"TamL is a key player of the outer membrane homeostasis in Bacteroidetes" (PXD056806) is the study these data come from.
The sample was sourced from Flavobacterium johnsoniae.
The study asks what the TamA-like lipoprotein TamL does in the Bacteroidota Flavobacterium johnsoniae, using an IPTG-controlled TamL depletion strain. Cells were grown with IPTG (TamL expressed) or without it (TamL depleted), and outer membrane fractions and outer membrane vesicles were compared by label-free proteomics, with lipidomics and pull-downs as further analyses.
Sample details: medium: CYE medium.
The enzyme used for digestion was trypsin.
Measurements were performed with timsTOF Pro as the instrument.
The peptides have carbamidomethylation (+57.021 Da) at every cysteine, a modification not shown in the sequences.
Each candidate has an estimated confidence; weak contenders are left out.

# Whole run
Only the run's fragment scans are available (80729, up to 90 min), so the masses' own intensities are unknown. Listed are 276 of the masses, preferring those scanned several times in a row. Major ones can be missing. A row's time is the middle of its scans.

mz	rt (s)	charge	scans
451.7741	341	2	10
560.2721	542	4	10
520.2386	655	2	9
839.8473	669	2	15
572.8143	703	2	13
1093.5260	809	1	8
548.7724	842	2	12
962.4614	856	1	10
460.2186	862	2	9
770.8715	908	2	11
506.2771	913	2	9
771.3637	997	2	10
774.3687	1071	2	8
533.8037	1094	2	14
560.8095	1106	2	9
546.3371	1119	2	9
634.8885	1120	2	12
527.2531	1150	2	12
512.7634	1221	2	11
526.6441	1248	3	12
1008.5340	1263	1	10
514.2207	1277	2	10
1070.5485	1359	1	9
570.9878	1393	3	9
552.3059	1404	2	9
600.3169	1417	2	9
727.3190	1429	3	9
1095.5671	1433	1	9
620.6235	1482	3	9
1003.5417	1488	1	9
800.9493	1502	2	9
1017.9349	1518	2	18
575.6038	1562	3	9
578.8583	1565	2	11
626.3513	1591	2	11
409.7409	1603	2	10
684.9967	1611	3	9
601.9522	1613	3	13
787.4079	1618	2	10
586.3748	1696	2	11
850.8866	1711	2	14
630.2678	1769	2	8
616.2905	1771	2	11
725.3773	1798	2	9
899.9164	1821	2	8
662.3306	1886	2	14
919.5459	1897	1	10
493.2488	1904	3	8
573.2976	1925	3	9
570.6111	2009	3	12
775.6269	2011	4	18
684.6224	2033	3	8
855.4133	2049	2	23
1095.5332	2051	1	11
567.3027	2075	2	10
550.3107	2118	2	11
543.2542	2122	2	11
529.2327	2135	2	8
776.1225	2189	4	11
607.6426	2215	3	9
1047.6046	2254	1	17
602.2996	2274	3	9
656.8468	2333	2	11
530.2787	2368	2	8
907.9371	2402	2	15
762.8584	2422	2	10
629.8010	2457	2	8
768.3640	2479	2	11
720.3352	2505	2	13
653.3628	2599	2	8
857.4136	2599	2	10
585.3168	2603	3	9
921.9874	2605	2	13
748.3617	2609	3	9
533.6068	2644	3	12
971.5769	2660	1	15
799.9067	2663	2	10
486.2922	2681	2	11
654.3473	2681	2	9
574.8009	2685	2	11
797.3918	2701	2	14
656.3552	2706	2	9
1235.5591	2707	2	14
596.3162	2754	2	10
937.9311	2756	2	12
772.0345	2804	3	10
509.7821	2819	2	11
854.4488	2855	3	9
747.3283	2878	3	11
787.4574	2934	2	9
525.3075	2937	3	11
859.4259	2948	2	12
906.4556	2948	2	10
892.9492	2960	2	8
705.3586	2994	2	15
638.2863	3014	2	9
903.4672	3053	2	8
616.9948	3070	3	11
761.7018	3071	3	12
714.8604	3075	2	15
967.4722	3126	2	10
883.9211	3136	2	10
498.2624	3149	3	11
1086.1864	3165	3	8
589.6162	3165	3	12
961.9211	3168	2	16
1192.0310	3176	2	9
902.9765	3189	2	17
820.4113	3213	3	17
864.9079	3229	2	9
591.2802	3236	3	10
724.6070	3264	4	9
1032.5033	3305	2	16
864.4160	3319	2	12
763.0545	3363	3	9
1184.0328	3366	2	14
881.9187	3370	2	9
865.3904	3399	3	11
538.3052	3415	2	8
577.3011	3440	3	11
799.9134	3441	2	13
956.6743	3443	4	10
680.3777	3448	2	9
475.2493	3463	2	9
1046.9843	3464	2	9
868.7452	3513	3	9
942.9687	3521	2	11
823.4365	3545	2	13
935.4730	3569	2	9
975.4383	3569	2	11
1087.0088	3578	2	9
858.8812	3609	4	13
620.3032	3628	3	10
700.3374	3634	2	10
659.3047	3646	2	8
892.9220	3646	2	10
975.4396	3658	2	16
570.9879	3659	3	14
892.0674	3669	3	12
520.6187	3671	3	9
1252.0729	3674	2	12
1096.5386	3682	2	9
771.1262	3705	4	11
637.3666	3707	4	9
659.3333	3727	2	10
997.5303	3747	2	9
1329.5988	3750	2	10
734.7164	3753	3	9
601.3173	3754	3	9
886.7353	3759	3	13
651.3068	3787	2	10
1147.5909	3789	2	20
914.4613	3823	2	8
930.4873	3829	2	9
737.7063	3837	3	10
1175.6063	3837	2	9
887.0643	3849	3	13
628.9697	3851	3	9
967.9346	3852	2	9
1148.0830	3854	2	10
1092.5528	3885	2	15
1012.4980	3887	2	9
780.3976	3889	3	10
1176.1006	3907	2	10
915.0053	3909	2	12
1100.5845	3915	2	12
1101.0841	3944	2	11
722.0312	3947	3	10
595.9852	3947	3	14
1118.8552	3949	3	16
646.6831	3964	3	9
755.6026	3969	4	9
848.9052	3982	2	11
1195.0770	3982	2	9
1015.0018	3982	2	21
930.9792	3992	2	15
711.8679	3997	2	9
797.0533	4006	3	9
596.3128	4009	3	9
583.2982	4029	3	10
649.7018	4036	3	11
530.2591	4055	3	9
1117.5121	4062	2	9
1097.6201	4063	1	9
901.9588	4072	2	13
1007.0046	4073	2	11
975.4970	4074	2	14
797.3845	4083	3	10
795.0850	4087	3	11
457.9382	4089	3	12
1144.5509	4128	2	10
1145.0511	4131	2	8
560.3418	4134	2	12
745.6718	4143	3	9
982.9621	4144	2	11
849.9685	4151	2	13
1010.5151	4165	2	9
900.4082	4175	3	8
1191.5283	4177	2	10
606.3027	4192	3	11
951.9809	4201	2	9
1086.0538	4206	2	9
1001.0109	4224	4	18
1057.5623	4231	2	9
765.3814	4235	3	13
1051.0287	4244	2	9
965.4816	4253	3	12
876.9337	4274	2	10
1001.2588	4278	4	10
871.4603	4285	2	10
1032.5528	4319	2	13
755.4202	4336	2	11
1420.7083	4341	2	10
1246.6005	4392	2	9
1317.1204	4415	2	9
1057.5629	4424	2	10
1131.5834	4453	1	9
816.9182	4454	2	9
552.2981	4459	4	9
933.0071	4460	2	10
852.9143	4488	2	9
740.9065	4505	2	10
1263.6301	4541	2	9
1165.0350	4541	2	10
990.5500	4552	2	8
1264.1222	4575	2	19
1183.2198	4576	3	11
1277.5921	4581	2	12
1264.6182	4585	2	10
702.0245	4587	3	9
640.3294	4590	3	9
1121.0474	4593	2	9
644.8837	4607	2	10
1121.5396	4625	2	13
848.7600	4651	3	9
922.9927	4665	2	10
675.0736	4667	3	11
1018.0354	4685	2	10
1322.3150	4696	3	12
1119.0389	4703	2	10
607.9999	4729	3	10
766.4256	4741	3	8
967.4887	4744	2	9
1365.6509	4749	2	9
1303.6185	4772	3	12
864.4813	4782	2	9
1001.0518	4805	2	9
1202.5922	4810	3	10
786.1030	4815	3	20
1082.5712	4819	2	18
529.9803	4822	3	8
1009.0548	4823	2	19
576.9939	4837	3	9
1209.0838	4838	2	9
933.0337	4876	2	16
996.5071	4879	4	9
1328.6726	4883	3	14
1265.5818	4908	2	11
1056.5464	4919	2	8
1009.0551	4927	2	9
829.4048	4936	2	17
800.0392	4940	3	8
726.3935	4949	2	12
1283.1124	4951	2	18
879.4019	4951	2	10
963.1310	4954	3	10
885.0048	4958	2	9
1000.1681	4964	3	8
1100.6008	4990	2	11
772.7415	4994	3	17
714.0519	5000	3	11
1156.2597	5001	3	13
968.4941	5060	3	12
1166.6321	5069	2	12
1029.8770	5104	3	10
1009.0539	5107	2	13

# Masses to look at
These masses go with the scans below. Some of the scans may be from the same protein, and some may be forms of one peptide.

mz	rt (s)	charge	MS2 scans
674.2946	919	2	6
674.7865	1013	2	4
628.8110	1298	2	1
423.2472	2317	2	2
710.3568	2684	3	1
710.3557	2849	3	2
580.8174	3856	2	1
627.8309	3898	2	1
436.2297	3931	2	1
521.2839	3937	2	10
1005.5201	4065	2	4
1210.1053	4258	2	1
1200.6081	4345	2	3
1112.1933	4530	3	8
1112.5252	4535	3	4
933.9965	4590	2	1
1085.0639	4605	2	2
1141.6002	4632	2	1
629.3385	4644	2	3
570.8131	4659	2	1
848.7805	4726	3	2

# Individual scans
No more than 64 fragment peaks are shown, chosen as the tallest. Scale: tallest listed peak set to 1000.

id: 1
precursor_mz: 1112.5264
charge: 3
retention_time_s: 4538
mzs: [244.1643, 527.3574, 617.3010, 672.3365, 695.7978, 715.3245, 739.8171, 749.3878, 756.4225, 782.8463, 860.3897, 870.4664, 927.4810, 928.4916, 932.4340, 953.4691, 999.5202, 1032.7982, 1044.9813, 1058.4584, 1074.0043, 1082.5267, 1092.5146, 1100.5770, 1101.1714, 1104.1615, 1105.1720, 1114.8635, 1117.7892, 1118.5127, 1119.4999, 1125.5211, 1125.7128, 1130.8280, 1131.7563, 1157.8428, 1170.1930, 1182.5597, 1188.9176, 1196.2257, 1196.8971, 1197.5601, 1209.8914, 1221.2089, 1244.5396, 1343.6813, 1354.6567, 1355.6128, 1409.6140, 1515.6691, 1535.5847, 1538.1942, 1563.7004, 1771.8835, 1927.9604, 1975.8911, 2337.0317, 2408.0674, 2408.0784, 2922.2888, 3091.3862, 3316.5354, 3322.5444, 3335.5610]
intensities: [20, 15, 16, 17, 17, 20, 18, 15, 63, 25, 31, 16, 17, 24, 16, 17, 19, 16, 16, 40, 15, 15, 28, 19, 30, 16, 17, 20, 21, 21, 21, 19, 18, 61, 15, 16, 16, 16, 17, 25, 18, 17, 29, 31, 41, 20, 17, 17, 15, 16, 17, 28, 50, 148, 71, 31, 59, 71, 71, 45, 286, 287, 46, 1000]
Labelled peaks:
y2 +PK 244.16
y5 +LGI 527.36
y7 +ND 756.42
y8 +N 870.47
y9 +G 927.48
y18 1771.88
y20 +GV 1927.96
y26^2+ 1354.66
b10 1058.46
b11 +W 1244.54
b14 +YGV 1563.70
b21^2+ 1118.51
b22 +T 2337.03
b23 +A 2408.08
b30 3091.39
y11-17 1082.53
b12-17^2+ 695.80
b19-17 1975.89
b20-18^2+ 1044.98
y9 isotope 928.49
Call: HGGDIFSTDQWYGVGTGLTNETAGNNDLGIPK with an M+1 precursor 90%

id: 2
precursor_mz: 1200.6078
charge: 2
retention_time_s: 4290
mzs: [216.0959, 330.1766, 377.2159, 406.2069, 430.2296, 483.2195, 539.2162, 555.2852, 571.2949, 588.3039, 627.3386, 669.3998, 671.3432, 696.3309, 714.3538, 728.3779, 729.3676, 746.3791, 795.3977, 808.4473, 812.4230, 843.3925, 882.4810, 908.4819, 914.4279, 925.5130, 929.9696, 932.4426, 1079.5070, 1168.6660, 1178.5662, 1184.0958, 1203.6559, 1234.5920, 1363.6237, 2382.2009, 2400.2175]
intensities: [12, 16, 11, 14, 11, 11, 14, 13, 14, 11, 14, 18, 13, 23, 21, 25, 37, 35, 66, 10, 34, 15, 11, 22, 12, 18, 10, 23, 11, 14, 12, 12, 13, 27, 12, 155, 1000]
Labelled peaks: none made
Call: no confident match

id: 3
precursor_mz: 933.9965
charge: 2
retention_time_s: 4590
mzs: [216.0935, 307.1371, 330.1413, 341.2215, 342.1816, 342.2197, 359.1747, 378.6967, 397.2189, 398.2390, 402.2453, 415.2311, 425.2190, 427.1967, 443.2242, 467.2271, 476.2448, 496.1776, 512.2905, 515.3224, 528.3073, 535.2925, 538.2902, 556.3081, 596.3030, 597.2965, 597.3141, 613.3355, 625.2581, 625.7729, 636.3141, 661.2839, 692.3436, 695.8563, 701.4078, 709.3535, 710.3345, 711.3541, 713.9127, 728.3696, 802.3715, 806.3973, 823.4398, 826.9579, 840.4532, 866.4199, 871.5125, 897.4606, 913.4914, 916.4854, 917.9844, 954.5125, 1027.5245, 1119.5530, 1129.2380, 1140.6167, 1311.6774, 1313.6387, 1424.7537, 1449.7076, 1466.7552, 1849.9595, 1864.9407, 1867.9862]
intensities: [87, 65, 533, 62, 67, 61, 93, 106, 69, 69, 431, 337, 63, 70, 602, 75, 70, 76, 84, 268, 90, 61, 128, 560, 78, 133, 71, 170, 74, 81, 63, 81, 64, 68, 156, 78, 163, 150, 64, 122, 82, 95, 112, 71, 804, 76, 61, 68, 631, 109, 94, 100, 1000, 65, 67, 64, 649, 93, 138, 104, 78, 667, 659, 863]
Labelled peaks:
y4 402.25
y5 +I 515.32
y6 +W 701.41
y8 +PD 913.49
y9 +N 1027.52
y10 +I 1140.62
y12 +GN 1311.68
y13 +I 1424.75
b3 +TNN 330.14
b4 +I 443.22
b5 +I 556.31
b6 +G 613.34
b8 +NI 840.45
b9 +N 954.51
b4-18 425.22
b5-18 538.29
b6-17 596.30
b7-18 709.35
b7-17 710.33
b8-17 823.44
a4 415.23
internal NIIG 398.24
Call: TNNIIGNINPDWIGGIR 99%

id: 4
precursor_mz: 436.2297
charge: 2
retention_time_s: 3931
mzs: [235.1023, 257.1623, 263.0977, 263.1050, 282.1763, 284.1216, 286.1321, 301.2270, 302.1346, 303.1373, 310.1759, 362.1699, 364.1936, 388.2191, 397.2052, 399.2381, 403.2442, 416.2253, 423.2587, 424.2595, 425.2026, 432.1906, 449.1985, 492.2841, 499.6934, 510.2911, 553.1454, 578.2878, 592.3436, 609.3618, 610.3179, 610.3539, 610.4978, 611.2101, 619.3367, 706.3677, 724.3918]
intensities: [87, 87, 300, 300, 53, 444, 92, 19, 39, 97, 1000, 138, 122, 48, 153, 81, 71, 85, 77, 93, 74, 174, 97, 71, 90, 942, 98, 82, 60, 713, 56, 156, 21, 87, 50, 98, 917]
Labelled peaks:
y2 +YK 310.18
y3 +L 423.26
y4 +S 510.29
y5 +V 609.36
y6 +D 724.39
b2 +FD 263.11
b3 +V 362.17
b4 +S 449.20
y4-18 492.28
y5-17 592.34
y6-18 706.37
internal DVS-18 284.12
internal DVS 302.13
Call: FDVSLYK 98%

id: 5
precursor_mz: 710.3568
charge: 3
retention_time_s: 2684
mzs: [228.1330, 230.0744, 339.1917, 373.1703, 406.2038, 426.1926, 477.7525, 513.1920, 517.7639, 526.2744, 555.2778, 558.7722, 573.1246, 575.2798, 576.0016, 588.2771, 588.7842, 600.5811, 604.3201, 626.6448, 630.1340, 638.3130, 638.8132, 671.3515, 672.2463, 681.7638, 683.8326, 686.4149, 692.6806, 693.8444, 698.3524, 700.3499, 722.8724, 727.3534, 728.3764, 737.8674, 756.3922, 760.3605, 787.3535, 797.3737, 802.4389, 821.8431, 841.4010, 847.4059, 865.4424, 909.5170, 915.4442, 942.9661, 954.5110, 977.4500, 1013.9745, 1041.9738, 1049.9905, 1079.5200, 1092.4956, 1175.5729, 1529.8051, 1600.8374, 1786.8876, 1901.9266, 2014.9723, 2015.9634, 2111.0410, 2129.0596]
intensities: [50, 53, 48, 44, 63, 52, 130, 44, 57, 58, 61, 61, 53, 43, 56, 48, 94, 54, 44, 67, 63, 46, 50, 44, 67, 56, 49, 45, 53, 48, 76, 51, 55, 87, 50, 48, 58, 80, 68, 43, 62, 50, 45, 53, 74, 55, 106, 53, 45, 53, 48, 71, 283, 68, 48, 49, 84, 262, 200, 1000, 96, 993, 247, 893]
Labelled peaks:
y5 555.28
y7 +AT 727.35
y9 +ST 915.44
y11 +PY 1175.57
y11^2+ 588.28
y14 +VRV 1529.81
y15 +A 1600.84
y16^2+ +E 865.44
y17 +G 1786.89
y18 +D 1901.93
y19 +N 2015.96
b2 +IN 228.13
b9 954.51
b9^2+ 477.75
b10^2+ +P 526.27
y6-18 638.31
y14-18^2+ 756.39
y18-17^2+ 942.97
b10-17^2+ 517.76
b14-18^2+ 728.38
precursor 2129.06
Call: INDGEAVRVPYSTATGYTSK 99%

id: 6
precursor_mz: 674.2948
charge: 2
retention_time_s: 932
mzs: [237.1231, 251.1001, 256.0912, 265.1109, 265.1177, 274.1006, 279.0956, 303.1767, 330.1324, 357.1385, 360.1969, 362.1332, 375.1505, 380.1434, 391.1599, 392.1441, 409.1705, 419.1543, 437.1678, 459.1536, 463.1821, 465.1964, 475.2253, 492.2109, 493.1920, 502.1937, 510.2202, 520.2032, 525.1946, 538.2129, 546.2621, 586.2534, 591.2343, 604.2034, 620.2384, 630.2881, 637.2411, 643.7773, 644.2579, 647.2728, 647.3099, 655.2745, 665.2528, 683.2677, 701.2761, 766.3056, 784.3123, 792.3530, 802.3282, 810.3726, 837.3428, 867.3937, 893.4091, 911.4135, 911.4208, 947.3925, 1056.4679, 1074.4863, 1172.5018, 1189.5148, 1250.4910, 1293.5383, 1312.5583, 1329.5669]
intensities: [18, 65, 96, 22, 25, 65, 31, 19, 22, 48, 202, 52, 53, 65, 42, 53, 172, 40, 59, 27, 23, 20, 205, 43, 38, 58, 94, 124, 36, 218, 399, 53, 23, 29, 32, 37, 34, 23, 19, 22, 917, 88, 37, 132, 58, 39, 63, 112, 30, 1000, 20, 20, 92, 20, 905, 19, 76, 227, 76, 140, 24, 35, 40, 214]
Labelled peaks:
y2 +QR 303.18
y3 +G 360.20
y4 +D 475.23
y5 +A 546.26
y6 +T 647.31
y7 +Y 810.37
y8 +T 911.42
y9 +Y 1074.49
y10 +D 1189.51
b3 +GTD 274.10
b4 +Y 437.17
b5 +T 538.21
b6 +Y 701.28
b7 +T 802.33
y6-17 630.29
y8-18 893.41
y9-18 1056.47
y10-18^2+ 586.25
b3-18 256.09
b4-18 419.15
b5-18 520.20
b6-18 683.27
b7-18 784.31
a4 409.17
a5 510.22
internal YT-28 237.12
internal DY-28 251.10
internal YT 265.12
internal DY 279.10
internal TDY-18 362.13
internal TDY 380.14
Call: GTDYTYTADGQR 99%

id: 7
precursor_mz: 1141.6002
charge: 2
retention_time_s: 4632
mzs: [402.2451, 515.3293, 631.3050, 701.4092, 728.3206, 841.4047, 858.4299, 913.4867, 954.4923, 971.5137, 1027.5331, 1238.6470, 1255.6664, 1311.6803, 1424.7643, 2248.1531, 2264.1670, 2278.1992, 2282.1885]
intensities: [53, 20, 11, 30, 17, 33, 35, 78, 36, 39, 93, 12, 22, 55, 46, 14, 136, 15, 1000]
Against scan 3, this peptide measures about 415.21 Da heavier. Shared peaks include scan 3's y4, y5, y6, y8, y9, y12 and y13. Shifted by that mass: that scan's b4 to 858.43 (b8 here), b5 to 971.51 (b9 here), b8 to 1255.67 (b12 here).
Labelled peaks:
y4 402.25
y5 +I 515.33
y6 +W 701.41
y8 +PD 913.49
y9 +N 1027.53
y12 +GNI 1311.68
y13 +I 1424.76
b6 631.31
b8 +NI 858.43
b9 +I 971.51
b12 +GNI 1255.67
b7-17 728.32
b8-17 841.40
b9-17 954.49
b12-17 1238.65
precursor 2282.19
Call: INTSTNNIIGNINPDWIGGIR 90%

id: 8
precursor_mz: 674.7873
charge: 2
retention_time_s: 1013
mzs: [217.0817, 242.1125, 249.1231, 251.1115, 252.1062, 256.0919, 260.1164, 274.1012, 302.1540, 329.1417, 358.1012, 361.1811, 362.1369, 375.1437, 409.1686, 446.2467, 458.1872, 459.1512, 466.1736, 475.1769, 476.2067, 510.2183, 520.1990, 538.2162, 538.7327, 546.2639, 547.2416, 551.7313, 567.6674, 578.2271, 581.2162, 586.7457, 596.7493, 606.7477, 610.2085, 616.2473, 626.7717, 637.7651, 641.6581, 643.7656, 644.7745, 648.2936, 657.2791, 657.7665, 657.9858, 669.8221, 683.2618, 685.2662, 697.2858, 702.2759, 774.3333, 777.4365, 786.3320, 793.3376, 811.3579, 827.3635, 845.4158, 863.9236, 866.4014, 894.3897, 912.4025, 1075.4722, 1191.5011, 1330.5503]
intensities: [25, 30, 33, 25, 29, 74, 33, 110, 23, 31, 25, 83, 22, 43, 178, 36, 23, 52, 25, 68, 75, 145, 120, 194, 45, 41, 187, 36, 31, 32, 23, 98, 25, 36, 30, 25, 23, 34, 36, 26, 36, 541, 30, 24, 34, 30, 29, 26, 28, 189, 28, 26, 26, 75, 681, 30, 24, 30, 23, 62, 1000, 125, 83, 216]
Against scan 6, this peptide measures about 0.98 Da heavier. Recurring here: that scan's b3 and b5. Moved by the same mass: scan 6's y3 to 361.18, y4 to 476.21, y5 to 547.24, y6 to 648.29, y7 to 811.36.
Labelled peaks:
y3 +GQ[Deamidated]R 361.18
y4 +D 476.21
y5 +A 547.24
y6 +T 648.29
y7 +Y 811.36
y8 +T 912.40
y9 +Y 1075.47
b3 +GTD 274.10
b5 +YT 538.22
y7-18 793.34
y8-18 894.39
y10-18^2+ 586.75
y11-17^2+ 637.77
b3-18 256.09
b5-18 520.20
b6-18 683.26
a5 510.22
internal TD 217.08
Call: GTDYTYTADGQ[Deamidated]R 98%

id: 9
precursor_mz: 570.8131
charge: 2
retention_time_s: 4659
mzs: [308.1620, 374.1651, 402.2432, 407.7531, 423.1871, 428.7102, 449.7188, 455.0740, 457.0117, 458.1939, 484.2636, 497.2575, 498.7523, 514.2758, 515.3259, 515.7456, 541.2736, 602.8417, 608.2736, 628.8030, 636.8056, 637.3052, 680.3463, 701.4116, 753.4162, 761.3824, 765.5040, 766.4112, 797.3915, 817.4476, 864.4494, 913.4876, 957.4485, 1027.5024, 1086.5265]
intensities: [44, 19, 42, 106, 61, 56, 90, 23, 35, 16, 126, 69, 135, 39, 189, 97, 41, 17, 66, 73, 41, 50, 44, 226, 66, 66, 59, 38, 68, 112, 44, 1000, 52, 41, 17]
Compared with scan 3, the neutral mass is about 726.37 Da lighter. Shared peaks include that scan's y4, y5, y6 and y8.
Labelled peaks:
y4 402.24
y5 +I 515.33
y6 +W 701.41
y8 +PD 913.49
y9^2+ +N 514.28
b3-17 308.16
b4-17 423.19
b5-18 608.27
Call: INPDWIGGIR 99%

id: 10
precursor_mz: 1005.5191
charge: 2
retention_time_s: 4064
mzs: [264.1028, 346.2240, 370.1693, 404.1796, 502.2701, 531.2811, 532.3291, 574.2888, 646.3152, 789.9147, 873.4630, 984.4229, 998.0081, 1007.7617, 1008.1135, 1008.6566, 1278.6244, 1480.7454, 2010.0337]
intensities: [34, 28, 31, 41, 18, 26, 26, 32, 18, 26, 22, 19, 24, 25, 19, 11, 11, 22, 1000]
Labelled peaks:
y5 531.28
y6 +D 646.32
y11 1278.62
precursor 2010.03
Call: IGFDVSLYKNINDGEAVR 60%

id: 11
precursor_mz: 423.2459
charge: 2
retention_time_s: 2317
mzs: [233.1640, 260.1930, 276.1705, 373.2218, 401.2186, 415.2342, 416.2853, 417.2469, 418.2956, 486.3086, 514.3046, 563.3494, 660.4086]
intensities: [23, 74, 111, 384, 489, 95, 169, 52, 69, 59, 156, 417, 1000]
Labelled peaks:
y2 +IK 260.19
y4 +GV 416.29
y5 +F 563.35
y6 +P 660.41
internal PFGV 401.22
internal FGVI 417.25
internal PFGVI 514.30
Call: GQPFGVIK 50% / GQPFGVLK 50%

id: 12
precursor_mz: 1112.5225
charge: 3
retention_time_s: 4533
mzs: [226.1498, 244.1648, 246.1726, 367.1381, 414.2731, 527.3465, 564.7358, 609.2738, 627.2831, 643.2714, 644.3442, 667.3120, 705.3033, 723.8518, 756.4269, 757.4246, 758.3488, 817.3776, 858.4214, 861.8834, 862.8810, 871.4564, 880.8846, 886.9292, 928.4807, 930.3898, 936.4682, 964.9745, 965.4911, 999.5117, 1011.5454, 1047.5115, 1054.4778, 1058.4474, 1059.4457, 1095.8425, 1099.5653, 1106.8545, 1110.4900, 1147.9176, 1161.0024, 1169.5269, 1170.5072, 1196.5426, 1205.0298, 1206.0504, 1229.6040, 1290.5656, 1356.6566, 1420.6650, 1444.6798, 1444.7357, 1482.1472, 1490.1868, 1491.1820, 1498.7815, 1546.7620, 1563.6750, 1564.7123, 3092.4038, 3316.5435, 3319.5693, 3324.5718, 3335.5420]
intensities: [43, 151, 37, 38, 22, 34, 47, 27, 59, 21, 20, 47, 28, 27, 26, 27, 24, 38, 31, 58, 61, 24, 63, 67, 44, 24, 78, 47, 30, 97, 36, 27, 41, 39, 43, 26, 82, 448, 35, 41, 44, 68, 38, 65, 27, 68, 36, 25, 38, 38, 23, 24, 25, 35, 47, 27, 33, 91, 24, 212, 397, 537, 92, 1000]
Labelled peaks:
y2 +PK 244.16
y4 +GI 414.27
y5 +L 527.35
y7 +ND 756.43
y8 +N[Deamidated] 871.46
y9 +G 928.48
y10 +A 999.51
y12 +ET 1229.60
y14 +TN 1444.68
y17^2+ +TGL 858.42
y18^2+ +G 886.93
y19^2+ +V 936.47
y20^2+ +G 964.97
b4 367.14
b6 +IF 627.28
b9 +STD 930.39
b10 +Q 1058.45
b14 1563.68
b25^2+ 1290.57
b30 3092.40
b6-18 609.27
b17-18^2+ 880.88
precursor-17^3+ 1106.85
precursor 3335.54
b10 isotope 1059.45
Call: HGGDIFSTDQWYGVGTGLTNETAGN[Deamidated]NDLGIPK 95%

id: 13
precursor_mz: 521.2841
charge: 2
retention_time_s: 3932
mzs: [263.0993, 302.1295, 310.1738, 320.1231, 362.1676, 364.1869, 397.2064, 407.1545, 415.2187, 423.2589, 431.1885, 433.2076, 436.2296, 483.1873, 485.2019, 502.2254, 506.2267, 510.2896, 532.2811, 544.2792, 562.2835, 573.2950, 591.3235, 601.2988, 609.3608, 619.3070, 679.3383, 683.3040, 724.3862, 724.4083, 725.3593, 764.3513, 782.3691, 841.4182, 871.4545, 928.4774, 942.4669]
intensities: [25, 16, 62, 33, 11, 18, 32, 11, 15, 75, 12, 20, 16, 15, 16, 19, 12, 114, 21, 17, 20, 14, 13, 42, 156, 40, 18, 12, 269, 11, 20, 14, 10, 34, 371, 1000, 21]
Against scan 4, this peptide measures about 170.11 Da heavier. Shared peaks include scan 4's y2, y3, y4, y5 and y6. Moved by the same mass: scan 4's b2 to 433.21 (b4 here), b3 to 532.28 (b5 here), b4 to 619.31 (b6 here).
Labelled peaks:
y2 +YK 310.17
y3 +L 423.26
y4 +S 510.29
y5 +V 609.36
y6 +D 724.39
y7 +F 871.45
y7^2+ 436.23
y8 +G 928.48
b4 433.21
b5 +V 532.28
b6 +S 619.31
b6-18 601.30
internal GFD 320.12
internal FDV 362.17
internal SLY 364.19
internal DVSL 415.22
Call: IGFDVSLYK 99%

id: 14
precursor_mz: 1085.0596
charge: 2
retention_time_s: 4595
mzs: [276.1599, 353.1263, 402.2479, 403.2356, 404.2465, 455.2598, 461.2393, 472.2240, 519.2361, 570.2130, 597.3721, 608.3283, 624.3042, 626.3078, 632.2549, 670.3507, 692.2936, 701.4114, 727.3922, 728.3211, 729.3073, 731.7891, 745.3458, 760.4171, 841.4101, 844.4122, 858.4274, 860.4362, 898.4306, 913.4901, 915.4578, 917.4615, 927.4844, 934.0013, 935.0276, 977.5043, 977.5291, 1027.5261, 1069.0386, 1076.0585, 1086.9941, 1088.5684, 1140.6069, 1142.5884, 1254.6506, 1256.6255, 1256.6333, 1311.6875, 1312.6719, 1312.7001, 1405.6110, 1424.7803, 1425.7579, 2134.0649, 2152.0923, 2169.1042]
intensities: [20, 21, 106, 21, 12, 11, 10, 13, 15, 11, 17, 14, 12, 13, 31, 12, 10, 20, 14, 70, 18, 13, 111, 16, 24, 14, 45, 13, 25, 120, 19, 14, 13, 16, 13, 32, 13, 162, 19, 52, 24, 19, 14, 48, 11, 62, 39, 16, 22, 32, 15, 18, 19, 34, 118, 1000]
Compared with scan 7, this peptide measures about 113.08 Da lighter. Recurring here: scan 7's y4, y6, y8, y9, y12 and y13. Moved by the same mass: scan 7's b8 to 745.35 (b7 here), b9 to 858.43 (b8 here), b12 to 1142.59 (b11 here).
Labelled peaks:
y4 402.25
y6 +WI 701.41
y8 +PD 913.49
y9 +N 1027.53
y10 +I 1140.61
y11 +N 1254.65
y12 +G 1311.69
y13 +I 1424.78
y17^2+ 934.00
y18^2+ +S 977.50
b6 632.25
b7 +I 745.35
b8 +I 858.43
b9 +G 915.46
b11 +NI 1142.59
b12 +N 1256.63
y14-18^2+ 760.42
b7-17 728.32
b8-17 841.41
b9-17 898.43
precursor-18^2+ 1076.06
precursor 2169.10
internal NNII 455.26
Call: NTSTNNIIGNINPDWIGGIR 99%

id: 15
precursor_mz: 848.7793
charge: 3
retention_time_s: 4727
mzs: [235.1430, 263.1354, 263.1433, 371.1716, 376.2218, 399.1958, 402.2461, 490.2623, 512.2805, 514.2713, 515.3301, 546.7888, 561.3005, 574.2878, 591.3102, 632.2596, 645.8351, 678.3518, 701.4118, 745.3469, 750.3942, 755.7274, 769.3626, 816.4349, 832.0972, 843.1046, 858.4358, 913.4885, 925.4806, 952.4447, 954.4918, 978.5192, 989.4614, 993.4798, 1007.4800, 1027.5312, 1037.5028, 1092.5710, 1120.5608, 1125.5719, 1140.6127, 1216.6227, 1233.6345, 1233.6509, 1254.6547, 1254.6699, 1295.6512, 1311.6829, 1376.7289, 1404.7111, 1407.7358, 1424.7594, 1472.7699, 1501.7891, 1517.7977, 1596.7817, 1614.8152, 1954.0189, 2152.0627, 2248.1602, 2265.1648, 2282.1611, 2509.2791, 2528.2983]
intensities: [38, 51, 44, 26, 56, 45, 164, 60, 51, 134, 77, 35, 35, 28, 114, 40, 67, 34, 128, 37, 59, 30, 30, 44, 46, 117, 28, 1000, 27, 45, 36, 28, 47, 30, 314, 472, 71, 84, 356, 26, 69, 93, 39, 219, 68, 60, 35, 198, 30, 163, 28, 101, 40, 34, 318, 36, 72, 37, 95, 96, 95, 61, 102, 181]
Relative to scan 7, the neutral mass is about 262.13 Da heavier. Shared peaks include scan 7's y4, y5, y6, y8, y9, y12 and y13. Moved by the same mass: scan 7's b8 to 1120.56 (b10 here), b9 to 1233.65 (b11 here), b12 to 1517.80 (b14 here).
Labelled peaks:
y4 402.25
y5 +I 515.33
y6 +W 701.41
y7 +D 816.43
y8 +P 913.49
y9 +N 1027.53
y9^2+ 514.27
y10 +I 1140.61
y11 +N 1254.65
y12 +G 1311.68
y13 +I 1424.76
y18 1954.02
y21 +INT 2282.16
b2 +YV 263.14
b3 +I 376.22
b4 +N 490.26
b5 +T 591.31
b6 +S 678.35
b9 +TNN 1007.48
b10 +I 1120.56
b11 +I 1233.65
b13 +GN 1404.71
b14 +I 1517.80
y13-17 1407.74
y17-17^2+ 925.48
y20-17 2152.06
y21-17 2265.16
b5-17 574.29
b9-18 989.46
b11-17 1216.62
b15-17 1614.82
a2 235.14
a10 1092.57
precursor-17^3+ 843.10
internal GNIN 399.20
Call: YVINTSTNNIIGNINPDWIGGIR 99%

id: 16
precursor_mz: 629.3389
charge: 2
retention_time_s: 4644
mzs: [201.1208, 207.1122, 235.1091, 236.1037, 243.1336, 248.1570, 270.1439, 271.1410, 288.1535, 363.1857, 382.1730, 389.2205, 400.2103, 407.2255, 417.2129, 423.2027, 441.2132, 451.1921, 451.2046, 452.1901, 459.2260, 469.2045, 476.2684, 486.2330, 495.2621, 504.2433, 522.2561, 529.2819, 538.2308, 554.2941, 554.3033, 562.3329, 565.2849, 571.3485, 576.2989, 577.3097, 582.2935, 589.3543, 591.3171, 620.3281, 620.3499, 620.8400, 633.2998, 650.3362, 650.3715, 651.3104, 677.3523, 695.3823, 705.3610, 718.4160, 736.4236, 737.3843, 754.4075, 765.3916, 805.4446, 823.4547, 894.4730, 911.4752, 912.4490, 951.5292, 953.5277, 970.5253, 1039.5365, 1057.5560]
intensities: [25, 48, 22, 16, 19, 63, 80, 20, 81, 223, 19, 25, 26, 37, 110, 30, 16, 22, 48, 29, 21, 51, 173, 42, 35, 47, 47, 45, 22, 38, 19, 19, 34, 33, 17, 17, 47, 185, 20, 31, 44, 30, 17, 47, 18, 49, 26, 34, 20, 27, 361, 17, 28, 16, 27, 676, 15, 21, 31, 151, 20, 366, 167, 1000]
Labelled peaks:
y2 +TK 248.16
y3 +D 363.19
y4 +I 476.27
y5 +L 589.35
y6 +F 736.42
y7 +S 823.45
y8 +F 970.53
y9 +S 1057.56
y9^2+ 529.28
b2 +SL 201.12
b3 +S 288.15
b5 +FS 522.26
y5-18 571.35
y6-18 718.42
y7-18 805.44
y9-18 1039.54
y10-17^2+ 577.31
b3-18 270.14
b4-18 417.21
b5-18 504.24
b6-18 651.31
precursor-18^2+ 620.33
internal SF-28 207.11
internal SF 235.11
internal FSF 382.17
internal SFSF 469.20
internal FSFL 495.26
Call: SLSFSFLIDTK 99%

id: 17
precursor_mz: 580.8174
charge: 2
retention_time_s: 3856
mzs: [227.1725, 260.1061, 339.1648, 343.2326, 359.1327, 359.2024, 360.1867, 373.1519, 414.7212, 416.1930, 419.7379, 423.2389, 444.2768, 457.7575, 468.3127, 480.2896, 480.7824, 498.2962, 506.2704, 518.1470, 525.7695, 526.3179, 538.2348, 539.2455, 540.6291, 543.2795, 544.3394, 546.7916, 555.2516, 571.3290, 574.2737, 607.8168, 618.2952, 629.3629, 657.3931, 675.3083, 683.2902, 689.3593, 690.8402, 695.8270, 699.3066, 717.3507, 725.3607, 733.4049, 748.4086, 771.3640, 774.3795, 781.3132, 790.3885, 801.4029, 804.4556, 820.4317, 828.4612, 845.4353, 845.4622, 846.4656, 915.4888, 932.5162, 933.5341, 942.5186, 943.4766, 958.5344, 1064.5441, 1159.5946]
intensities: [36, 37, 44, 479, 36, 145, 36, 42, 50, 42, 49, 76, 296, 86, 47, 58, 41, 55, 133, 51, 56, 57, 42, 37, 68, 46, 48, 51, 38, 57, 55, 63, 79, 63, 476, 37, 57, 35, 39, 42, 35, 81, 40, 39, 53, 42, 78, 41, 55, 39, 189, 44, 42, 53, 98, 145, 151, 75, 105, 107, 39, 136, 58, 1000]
Labelled peaks:
y3 +PVK 343.23
y4 +T 444.28
y6 +NV 657.39
y7 +F 804.46
y8 +Q 932.52
b5 618.30
b6 +V 717.35
y5-17 526.32
y8-17 915.49
y8-18^2+ 457.76
b3-18 339.16
a6 689.36
Call: EVQFNVTPVK 99%

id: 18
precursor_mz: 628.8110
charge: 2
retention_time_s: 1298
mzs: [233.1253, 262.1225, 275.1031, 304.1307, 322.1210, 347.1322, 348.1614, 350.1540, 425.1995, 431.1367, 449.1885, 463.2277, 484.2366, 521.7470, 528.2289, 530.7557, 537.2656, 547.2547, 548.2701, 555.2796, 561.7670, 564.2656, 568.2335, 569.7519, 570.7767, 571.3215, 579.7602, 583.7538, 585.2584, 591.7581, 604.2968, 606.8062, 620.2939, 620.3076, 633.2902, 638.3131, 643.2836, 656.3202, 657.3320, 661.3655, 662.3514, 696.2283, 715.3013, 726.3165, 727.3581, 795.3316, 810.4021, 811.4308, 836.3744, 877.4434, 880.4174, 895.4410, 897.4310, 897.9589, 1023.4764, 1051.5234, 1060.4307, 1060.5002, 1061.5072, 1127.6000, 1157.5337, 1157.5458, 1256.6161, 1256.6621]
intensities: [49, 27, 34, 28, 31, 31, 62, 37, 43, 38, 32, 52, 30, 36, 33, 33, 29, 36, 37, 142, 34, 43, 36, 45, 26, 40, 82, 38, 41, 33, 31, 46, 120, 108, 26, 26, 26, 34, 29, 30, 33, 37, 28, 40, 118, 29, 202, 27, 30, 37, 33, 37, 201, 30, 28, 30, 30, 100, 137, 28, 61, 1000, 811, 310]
Labelled peaks:
y5 555.28
y6 +T 656.32
y7 +A 727.36
y8 +T[Dehydrated] 810.40
y9 +S 897.43
y10 +Y 1060.50
y10^2+ 530.76
y11 +P 1157.55
b10 1023.48
y5-18 537.27
y6-18 638.31
y9-17 880.42
y10-18^2+ 521.75
precursor-17^2+ 620.29
precursor 1256.62
Call: VPYST[Dehydrated]ATGYTSK 70% / VPYSTAT[Dehydrated]GYTSK 15%

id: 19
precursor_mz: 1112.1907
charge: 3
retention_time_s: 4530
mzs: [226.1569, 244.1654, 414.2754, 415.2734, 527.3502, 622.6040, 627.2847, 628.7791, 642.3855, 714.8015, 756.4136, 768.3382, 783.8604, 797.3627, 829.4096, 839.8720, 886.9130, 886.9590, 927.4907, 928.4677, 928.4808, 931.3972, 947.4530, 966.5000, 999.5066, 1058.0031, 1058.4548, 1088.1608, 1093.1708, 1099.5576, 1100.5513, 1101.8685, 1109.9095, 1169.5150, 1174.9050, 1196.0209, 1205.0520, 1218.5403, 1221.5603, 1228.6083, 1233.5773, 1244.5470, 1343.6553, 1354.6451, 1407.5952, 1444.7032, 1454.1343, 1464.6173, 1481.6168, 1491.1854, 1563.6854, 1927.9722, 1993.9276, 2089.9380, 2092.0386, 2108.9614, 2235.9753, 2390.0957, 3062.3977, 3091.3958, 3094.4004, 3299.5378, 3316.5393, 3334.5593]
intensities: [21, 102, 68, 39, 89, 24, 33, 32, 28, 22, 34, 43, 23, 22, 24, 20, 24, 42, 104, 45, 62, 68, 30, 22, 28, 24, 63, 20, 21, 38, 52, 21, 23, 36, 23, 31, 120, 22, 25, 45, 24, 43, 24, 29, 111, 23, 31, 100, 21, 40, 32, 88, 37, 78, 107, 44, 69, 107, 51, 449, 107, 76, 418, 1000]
Relative to scan 12, the neutral mass is about 1.00 Da lighter. The peaks in common include scan 12's b6, b10, b14, y2, y4, y5 and y7. Shifted by that mass: that scan's b30 to 3091.40, y9 to 927.49, y12 to 1228.61.
Labelled peaks:
y2 +PK 244.17
y4 +GI 414.28
y5 +L 527.35
y6 +D 642.39
y7 +N 756.41
y9 +GN 927.49
y11 +TA 1099.56
y12 +E 1228.61
y20 1927.97
y26^2+ 1354.65
b6 627.28
b10 1058.45
b11 +W 1244.55
b12 +Y 1407.60
b13 +G 1464.62
b14 +V 1563.69
b21 2235.98
b30 3091.40
y2-18 226.16
b8-18 797.36
b20-17 2089.94
b23-18 2390.10
b23-17^2+ 1196.02
precursor 3334.56
y11 isotope 1100.55
Call: HGGDIFSTDQWYGVGTGLTNETAGNNDLGIPK 90%

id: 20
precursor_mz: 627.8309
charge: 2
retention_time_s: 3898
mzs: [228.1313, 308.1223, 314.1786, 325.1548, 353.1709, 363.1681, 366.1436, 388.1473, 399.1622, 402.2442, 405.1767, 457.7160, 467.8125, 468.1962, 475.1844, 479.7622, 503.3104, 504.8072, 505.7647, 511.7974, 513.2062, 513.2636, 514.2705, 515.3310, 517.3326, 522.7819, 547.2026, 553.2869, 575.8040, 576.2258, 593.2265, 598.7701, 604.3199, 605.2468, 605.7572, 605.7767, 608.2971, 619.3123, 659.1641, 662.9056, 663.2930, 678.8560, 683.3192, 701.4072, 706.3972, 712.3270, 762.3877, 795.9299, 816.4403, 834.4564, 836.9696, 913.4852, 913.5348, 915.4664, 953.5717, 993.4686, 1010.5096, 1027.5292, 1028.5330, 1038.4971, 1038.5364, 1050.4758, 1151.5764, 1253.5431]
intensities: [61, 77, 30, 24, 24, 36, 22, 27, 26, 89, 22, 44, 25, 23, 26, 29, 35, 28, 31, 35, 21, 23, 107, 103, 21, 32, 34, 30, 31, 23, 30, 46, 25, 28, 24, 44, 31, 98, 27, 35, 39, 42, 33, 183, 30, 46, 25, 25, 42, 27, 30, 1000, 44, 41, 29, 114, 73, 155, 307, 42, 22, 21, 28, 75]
Relative to scan 9, this peptide measures about 114.04 Da heavier. Shared peaks include that scan's y4, y5, y6, y8 and y9^2+.
Labelled peaks:
y4 402.24
y5 +I 515.33
y6 +W 701.41
y7 +D 816.44
y8 +P 913.49
y9 +N 1027.53
y9^2+ 514.27
b2 +NI 228.13
y9-17 1010.51
y9-17^2+ 505.76
b3-17 325.15
a3 314.18
precursor-17^2+ 619.31
internal PDW 399.16
internal NPDW 513.21
Call: NINPDWIGGIR 99%

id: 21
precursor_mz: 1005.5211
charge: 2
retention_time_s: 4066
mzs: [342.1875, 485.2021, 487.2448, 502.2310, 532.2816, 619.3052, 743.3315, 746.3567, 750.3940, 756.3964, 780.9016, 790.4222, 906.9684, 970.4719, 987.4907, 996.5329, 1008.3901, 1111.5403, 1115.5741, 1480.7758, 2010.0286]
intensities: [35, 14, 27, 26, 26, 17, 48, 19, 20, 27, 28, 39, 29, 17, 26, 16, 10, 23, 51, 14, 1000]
Labelled peaks:
y9 987.49
y10 +K 1115.57
b5 532.28
b6 +S 619.31
y7-17 743.33
y9-17 970.47
y14-17^2+ 780.90
precursor 2010.03
Call: IGFDVSLYKNINDGEAVR 60%

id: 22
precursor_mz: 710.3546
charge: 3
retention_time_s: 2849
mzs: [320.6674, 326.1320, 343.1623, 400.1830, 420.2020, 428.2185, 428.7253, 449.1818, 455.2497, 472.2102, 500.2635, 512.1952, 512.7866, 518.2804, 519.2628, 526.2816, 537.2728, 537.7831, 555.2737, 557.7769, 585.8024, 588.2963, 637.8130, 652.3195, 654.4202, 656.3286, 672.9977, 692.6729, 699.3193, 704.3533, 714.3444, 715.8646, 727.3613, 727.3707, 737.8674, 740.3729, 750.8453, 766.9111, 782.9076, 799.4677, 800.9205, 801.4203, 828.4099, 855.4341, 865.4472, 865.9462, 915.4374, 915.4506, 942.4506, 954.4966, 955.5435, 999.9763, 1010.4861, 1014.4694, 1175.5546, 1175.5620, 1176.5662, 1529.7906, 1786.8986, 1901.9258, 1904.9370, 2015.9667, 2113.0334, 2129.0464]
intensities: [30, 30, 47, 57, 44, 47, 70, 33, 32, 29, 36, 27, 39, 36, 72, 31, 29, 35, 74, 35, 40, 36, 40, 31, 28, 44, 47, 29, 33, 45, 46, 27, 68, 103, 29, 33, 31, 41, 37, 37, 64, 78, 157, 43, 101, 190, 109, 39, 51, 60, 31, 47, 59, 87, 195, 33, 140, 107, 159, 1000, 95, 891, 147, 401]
The same precursor as scan 5, but 3 min later. Shared peaks include that scan's y7, y9, y11, y14, y16^2+, y17, y18 and y19.
Labelled peaks:
y5 555.27
y6 +T 656.33
y7 +A 727.36
y8 +T 828.41
y9 +S 915.44
y11 +PY 1175.55
y12^2+ +V 637.81
y13^2+ +R 715.86
y14 +V 1529.79
y15^2+ +A 800.92
y16^2+ +E 865.45
y17 +G 1786.90
y18 +D 1901.93
y19 +N 2015.97
b3 +IND 343.16
b4 +G 400.18
b7 +EAV 699.32
b8 +R 855.43
b8^2+ 428.22
b9 +V 954.50
b10^2+ +P 526.28
y5-18 537.27
y18-18^2+ 942.45
y19-17^2+ 999.98
b3-17 326.13
b5-17 512.20
precursor-18^3+ 704.35
precursor 2129.05
y15^2+ isotope 801.42
y16^2+ isotope 865.95
y11 isotope 1176.57
Call: INDGEAVRVPYSTATGYTSK 99%

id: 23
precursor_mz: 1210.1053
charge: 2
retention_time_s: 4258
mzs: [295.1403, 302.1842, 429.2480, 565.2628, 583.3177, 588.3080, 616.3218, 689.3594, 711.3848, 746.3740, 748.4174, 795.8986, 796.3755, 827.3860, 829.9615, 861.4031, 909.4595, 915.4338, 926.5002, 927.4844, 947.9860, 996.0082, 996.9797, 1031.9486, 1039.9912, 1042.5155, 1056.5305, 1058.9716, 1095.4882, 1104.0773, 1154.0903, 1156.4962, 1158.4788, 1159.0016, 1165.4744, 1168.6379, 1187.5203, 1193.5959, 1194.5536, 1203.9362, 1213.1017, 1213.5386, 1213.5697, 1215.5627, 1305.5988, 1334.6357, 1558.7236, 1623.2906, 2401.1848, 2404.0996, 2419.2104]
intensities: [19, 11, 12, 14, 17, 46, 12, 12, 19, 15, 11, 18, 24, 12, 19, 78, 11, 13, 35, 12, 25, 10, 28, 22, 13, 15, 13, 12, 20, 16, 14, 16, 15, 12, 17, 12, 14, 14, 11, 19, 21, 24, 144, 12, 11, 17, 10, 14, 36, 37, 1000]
Labelled peaks:
y5 588.31
y6 +T 689.36
y7 +G 746.37
y8 +D 861.40
y10 +YA 1095.49
y11 +V 1194.55
b10 926.50
b12 +LE 1168.64
y9-17 915.43
b9-17 796.38
b10-17 909.46
precursor 2419.21
Call: NTLVN[Deamidated]GGGVILEGVYADGTPNTTR 80% / N[Deamidated]TLVNGGGVILEGVYADGTPNTTR 5%

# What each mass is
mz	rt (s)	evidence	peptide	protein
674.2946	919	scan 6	GTDYTYTADGQR	SusC-like TonB-dependent receptor (A5FMY7)
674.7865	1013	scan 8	GTDYTYTADGQ[Deamidated]R	SusC-like TonB-dependent receptor (A5FMY7)
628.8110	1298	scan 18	VPYST[Dehydrated]ATGYTSK (site uncertain)	SusC-like TonB-dependent receptor (A5FMY7)
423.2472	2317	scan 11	GQPFGVIK (I or L uncertain)	SusC-like TonB-dependent receptor (A5FMY7)
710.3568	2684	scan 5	INDGEAVRVPYSTATGYTSK	SusC-like TonB-dependent receptor (A5FMY7)
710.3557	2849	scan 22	INDGEAVRVPYSTATGYTSK	SusC-like TonB-dependent receptor (A5FMY7)
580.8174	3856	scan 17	EVQFNVTPVK	SusC-like TonB-dependent receptor (A5FMY7)
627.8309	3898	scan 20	NINPDWIGGIR	SusC-like TonB-dependent receptor (A5FMY7)
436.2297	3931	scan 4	FDVSLYK	SusC-like TonB-dependent receptor (A5FMY7)
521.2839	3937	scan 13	IGFDVSLYK	SusC-like TonB-dependent receptor (A5FMY7)
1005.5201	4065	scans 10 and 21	IGFDVSLYKNINDGEAVR (uncertain)	SusC-like TonB-dependent receptor (A5FMY7), if the peptide is right
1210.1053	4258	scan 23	NTLVN[Deamidated]GGGVILEGVYADGTPNTTR (site uncertain)	SusC-like TonB-dependent receptor (A5FMY7)
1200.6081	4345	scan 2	unassigned	-
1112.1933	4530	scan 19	HGGDIFSTDQWYGVGTGLTNETAGNNDLGIPK	SusC-like TonB-dependent receptor (A5FMY7)
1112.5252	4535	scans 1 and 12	HGGDIFSTDQWYGVGTGLTNETAGN[Deamidated]NDLGIPK	SusC-like TonB-dependent receptor (A5FMY7)
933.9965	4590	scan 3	TNNIIGNINPDWIGGIR	SusC-like TonB-dependent receptor (A5FMY7)
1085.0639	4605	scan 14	NTSTNNIIGNINPDWIGGIR	SusC-like TonB-dependent receptor (A5FMY7)
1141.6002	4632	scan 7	INTSTNNIIGNINPDWIGGIR	SusC-like TonB-dependent receptor (A5FMY7)
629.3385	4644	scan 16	SLSFSFLIDTK	SusC-like TonB-dependent receptor (A5FMY7)
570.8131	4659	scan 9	INPDWIGGIR	SusC-like TonB-dependent receptor (A5FMY7)
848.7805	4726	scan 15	YVINTSTNNIIGNINPDWIGGIR	SusC-like TonB-dependent receptor (A5FMY7)

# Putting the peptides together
- Scans 1, 3, 4, 5, 6, 7, 8, 9, 11, 12, 13, 14, 15, 16, 17, 18, 19, 20, 22 and 23: 16 peptides of SusC-like TonB-dependent receptor (Fjoh_0403, A5FMY7). These scans cover residues 758-766, 768-787, 800-809, 854-873, 882-904, 911-953 and 955-978 of its 1083 residues. Scans 10 and 21 may belong here too.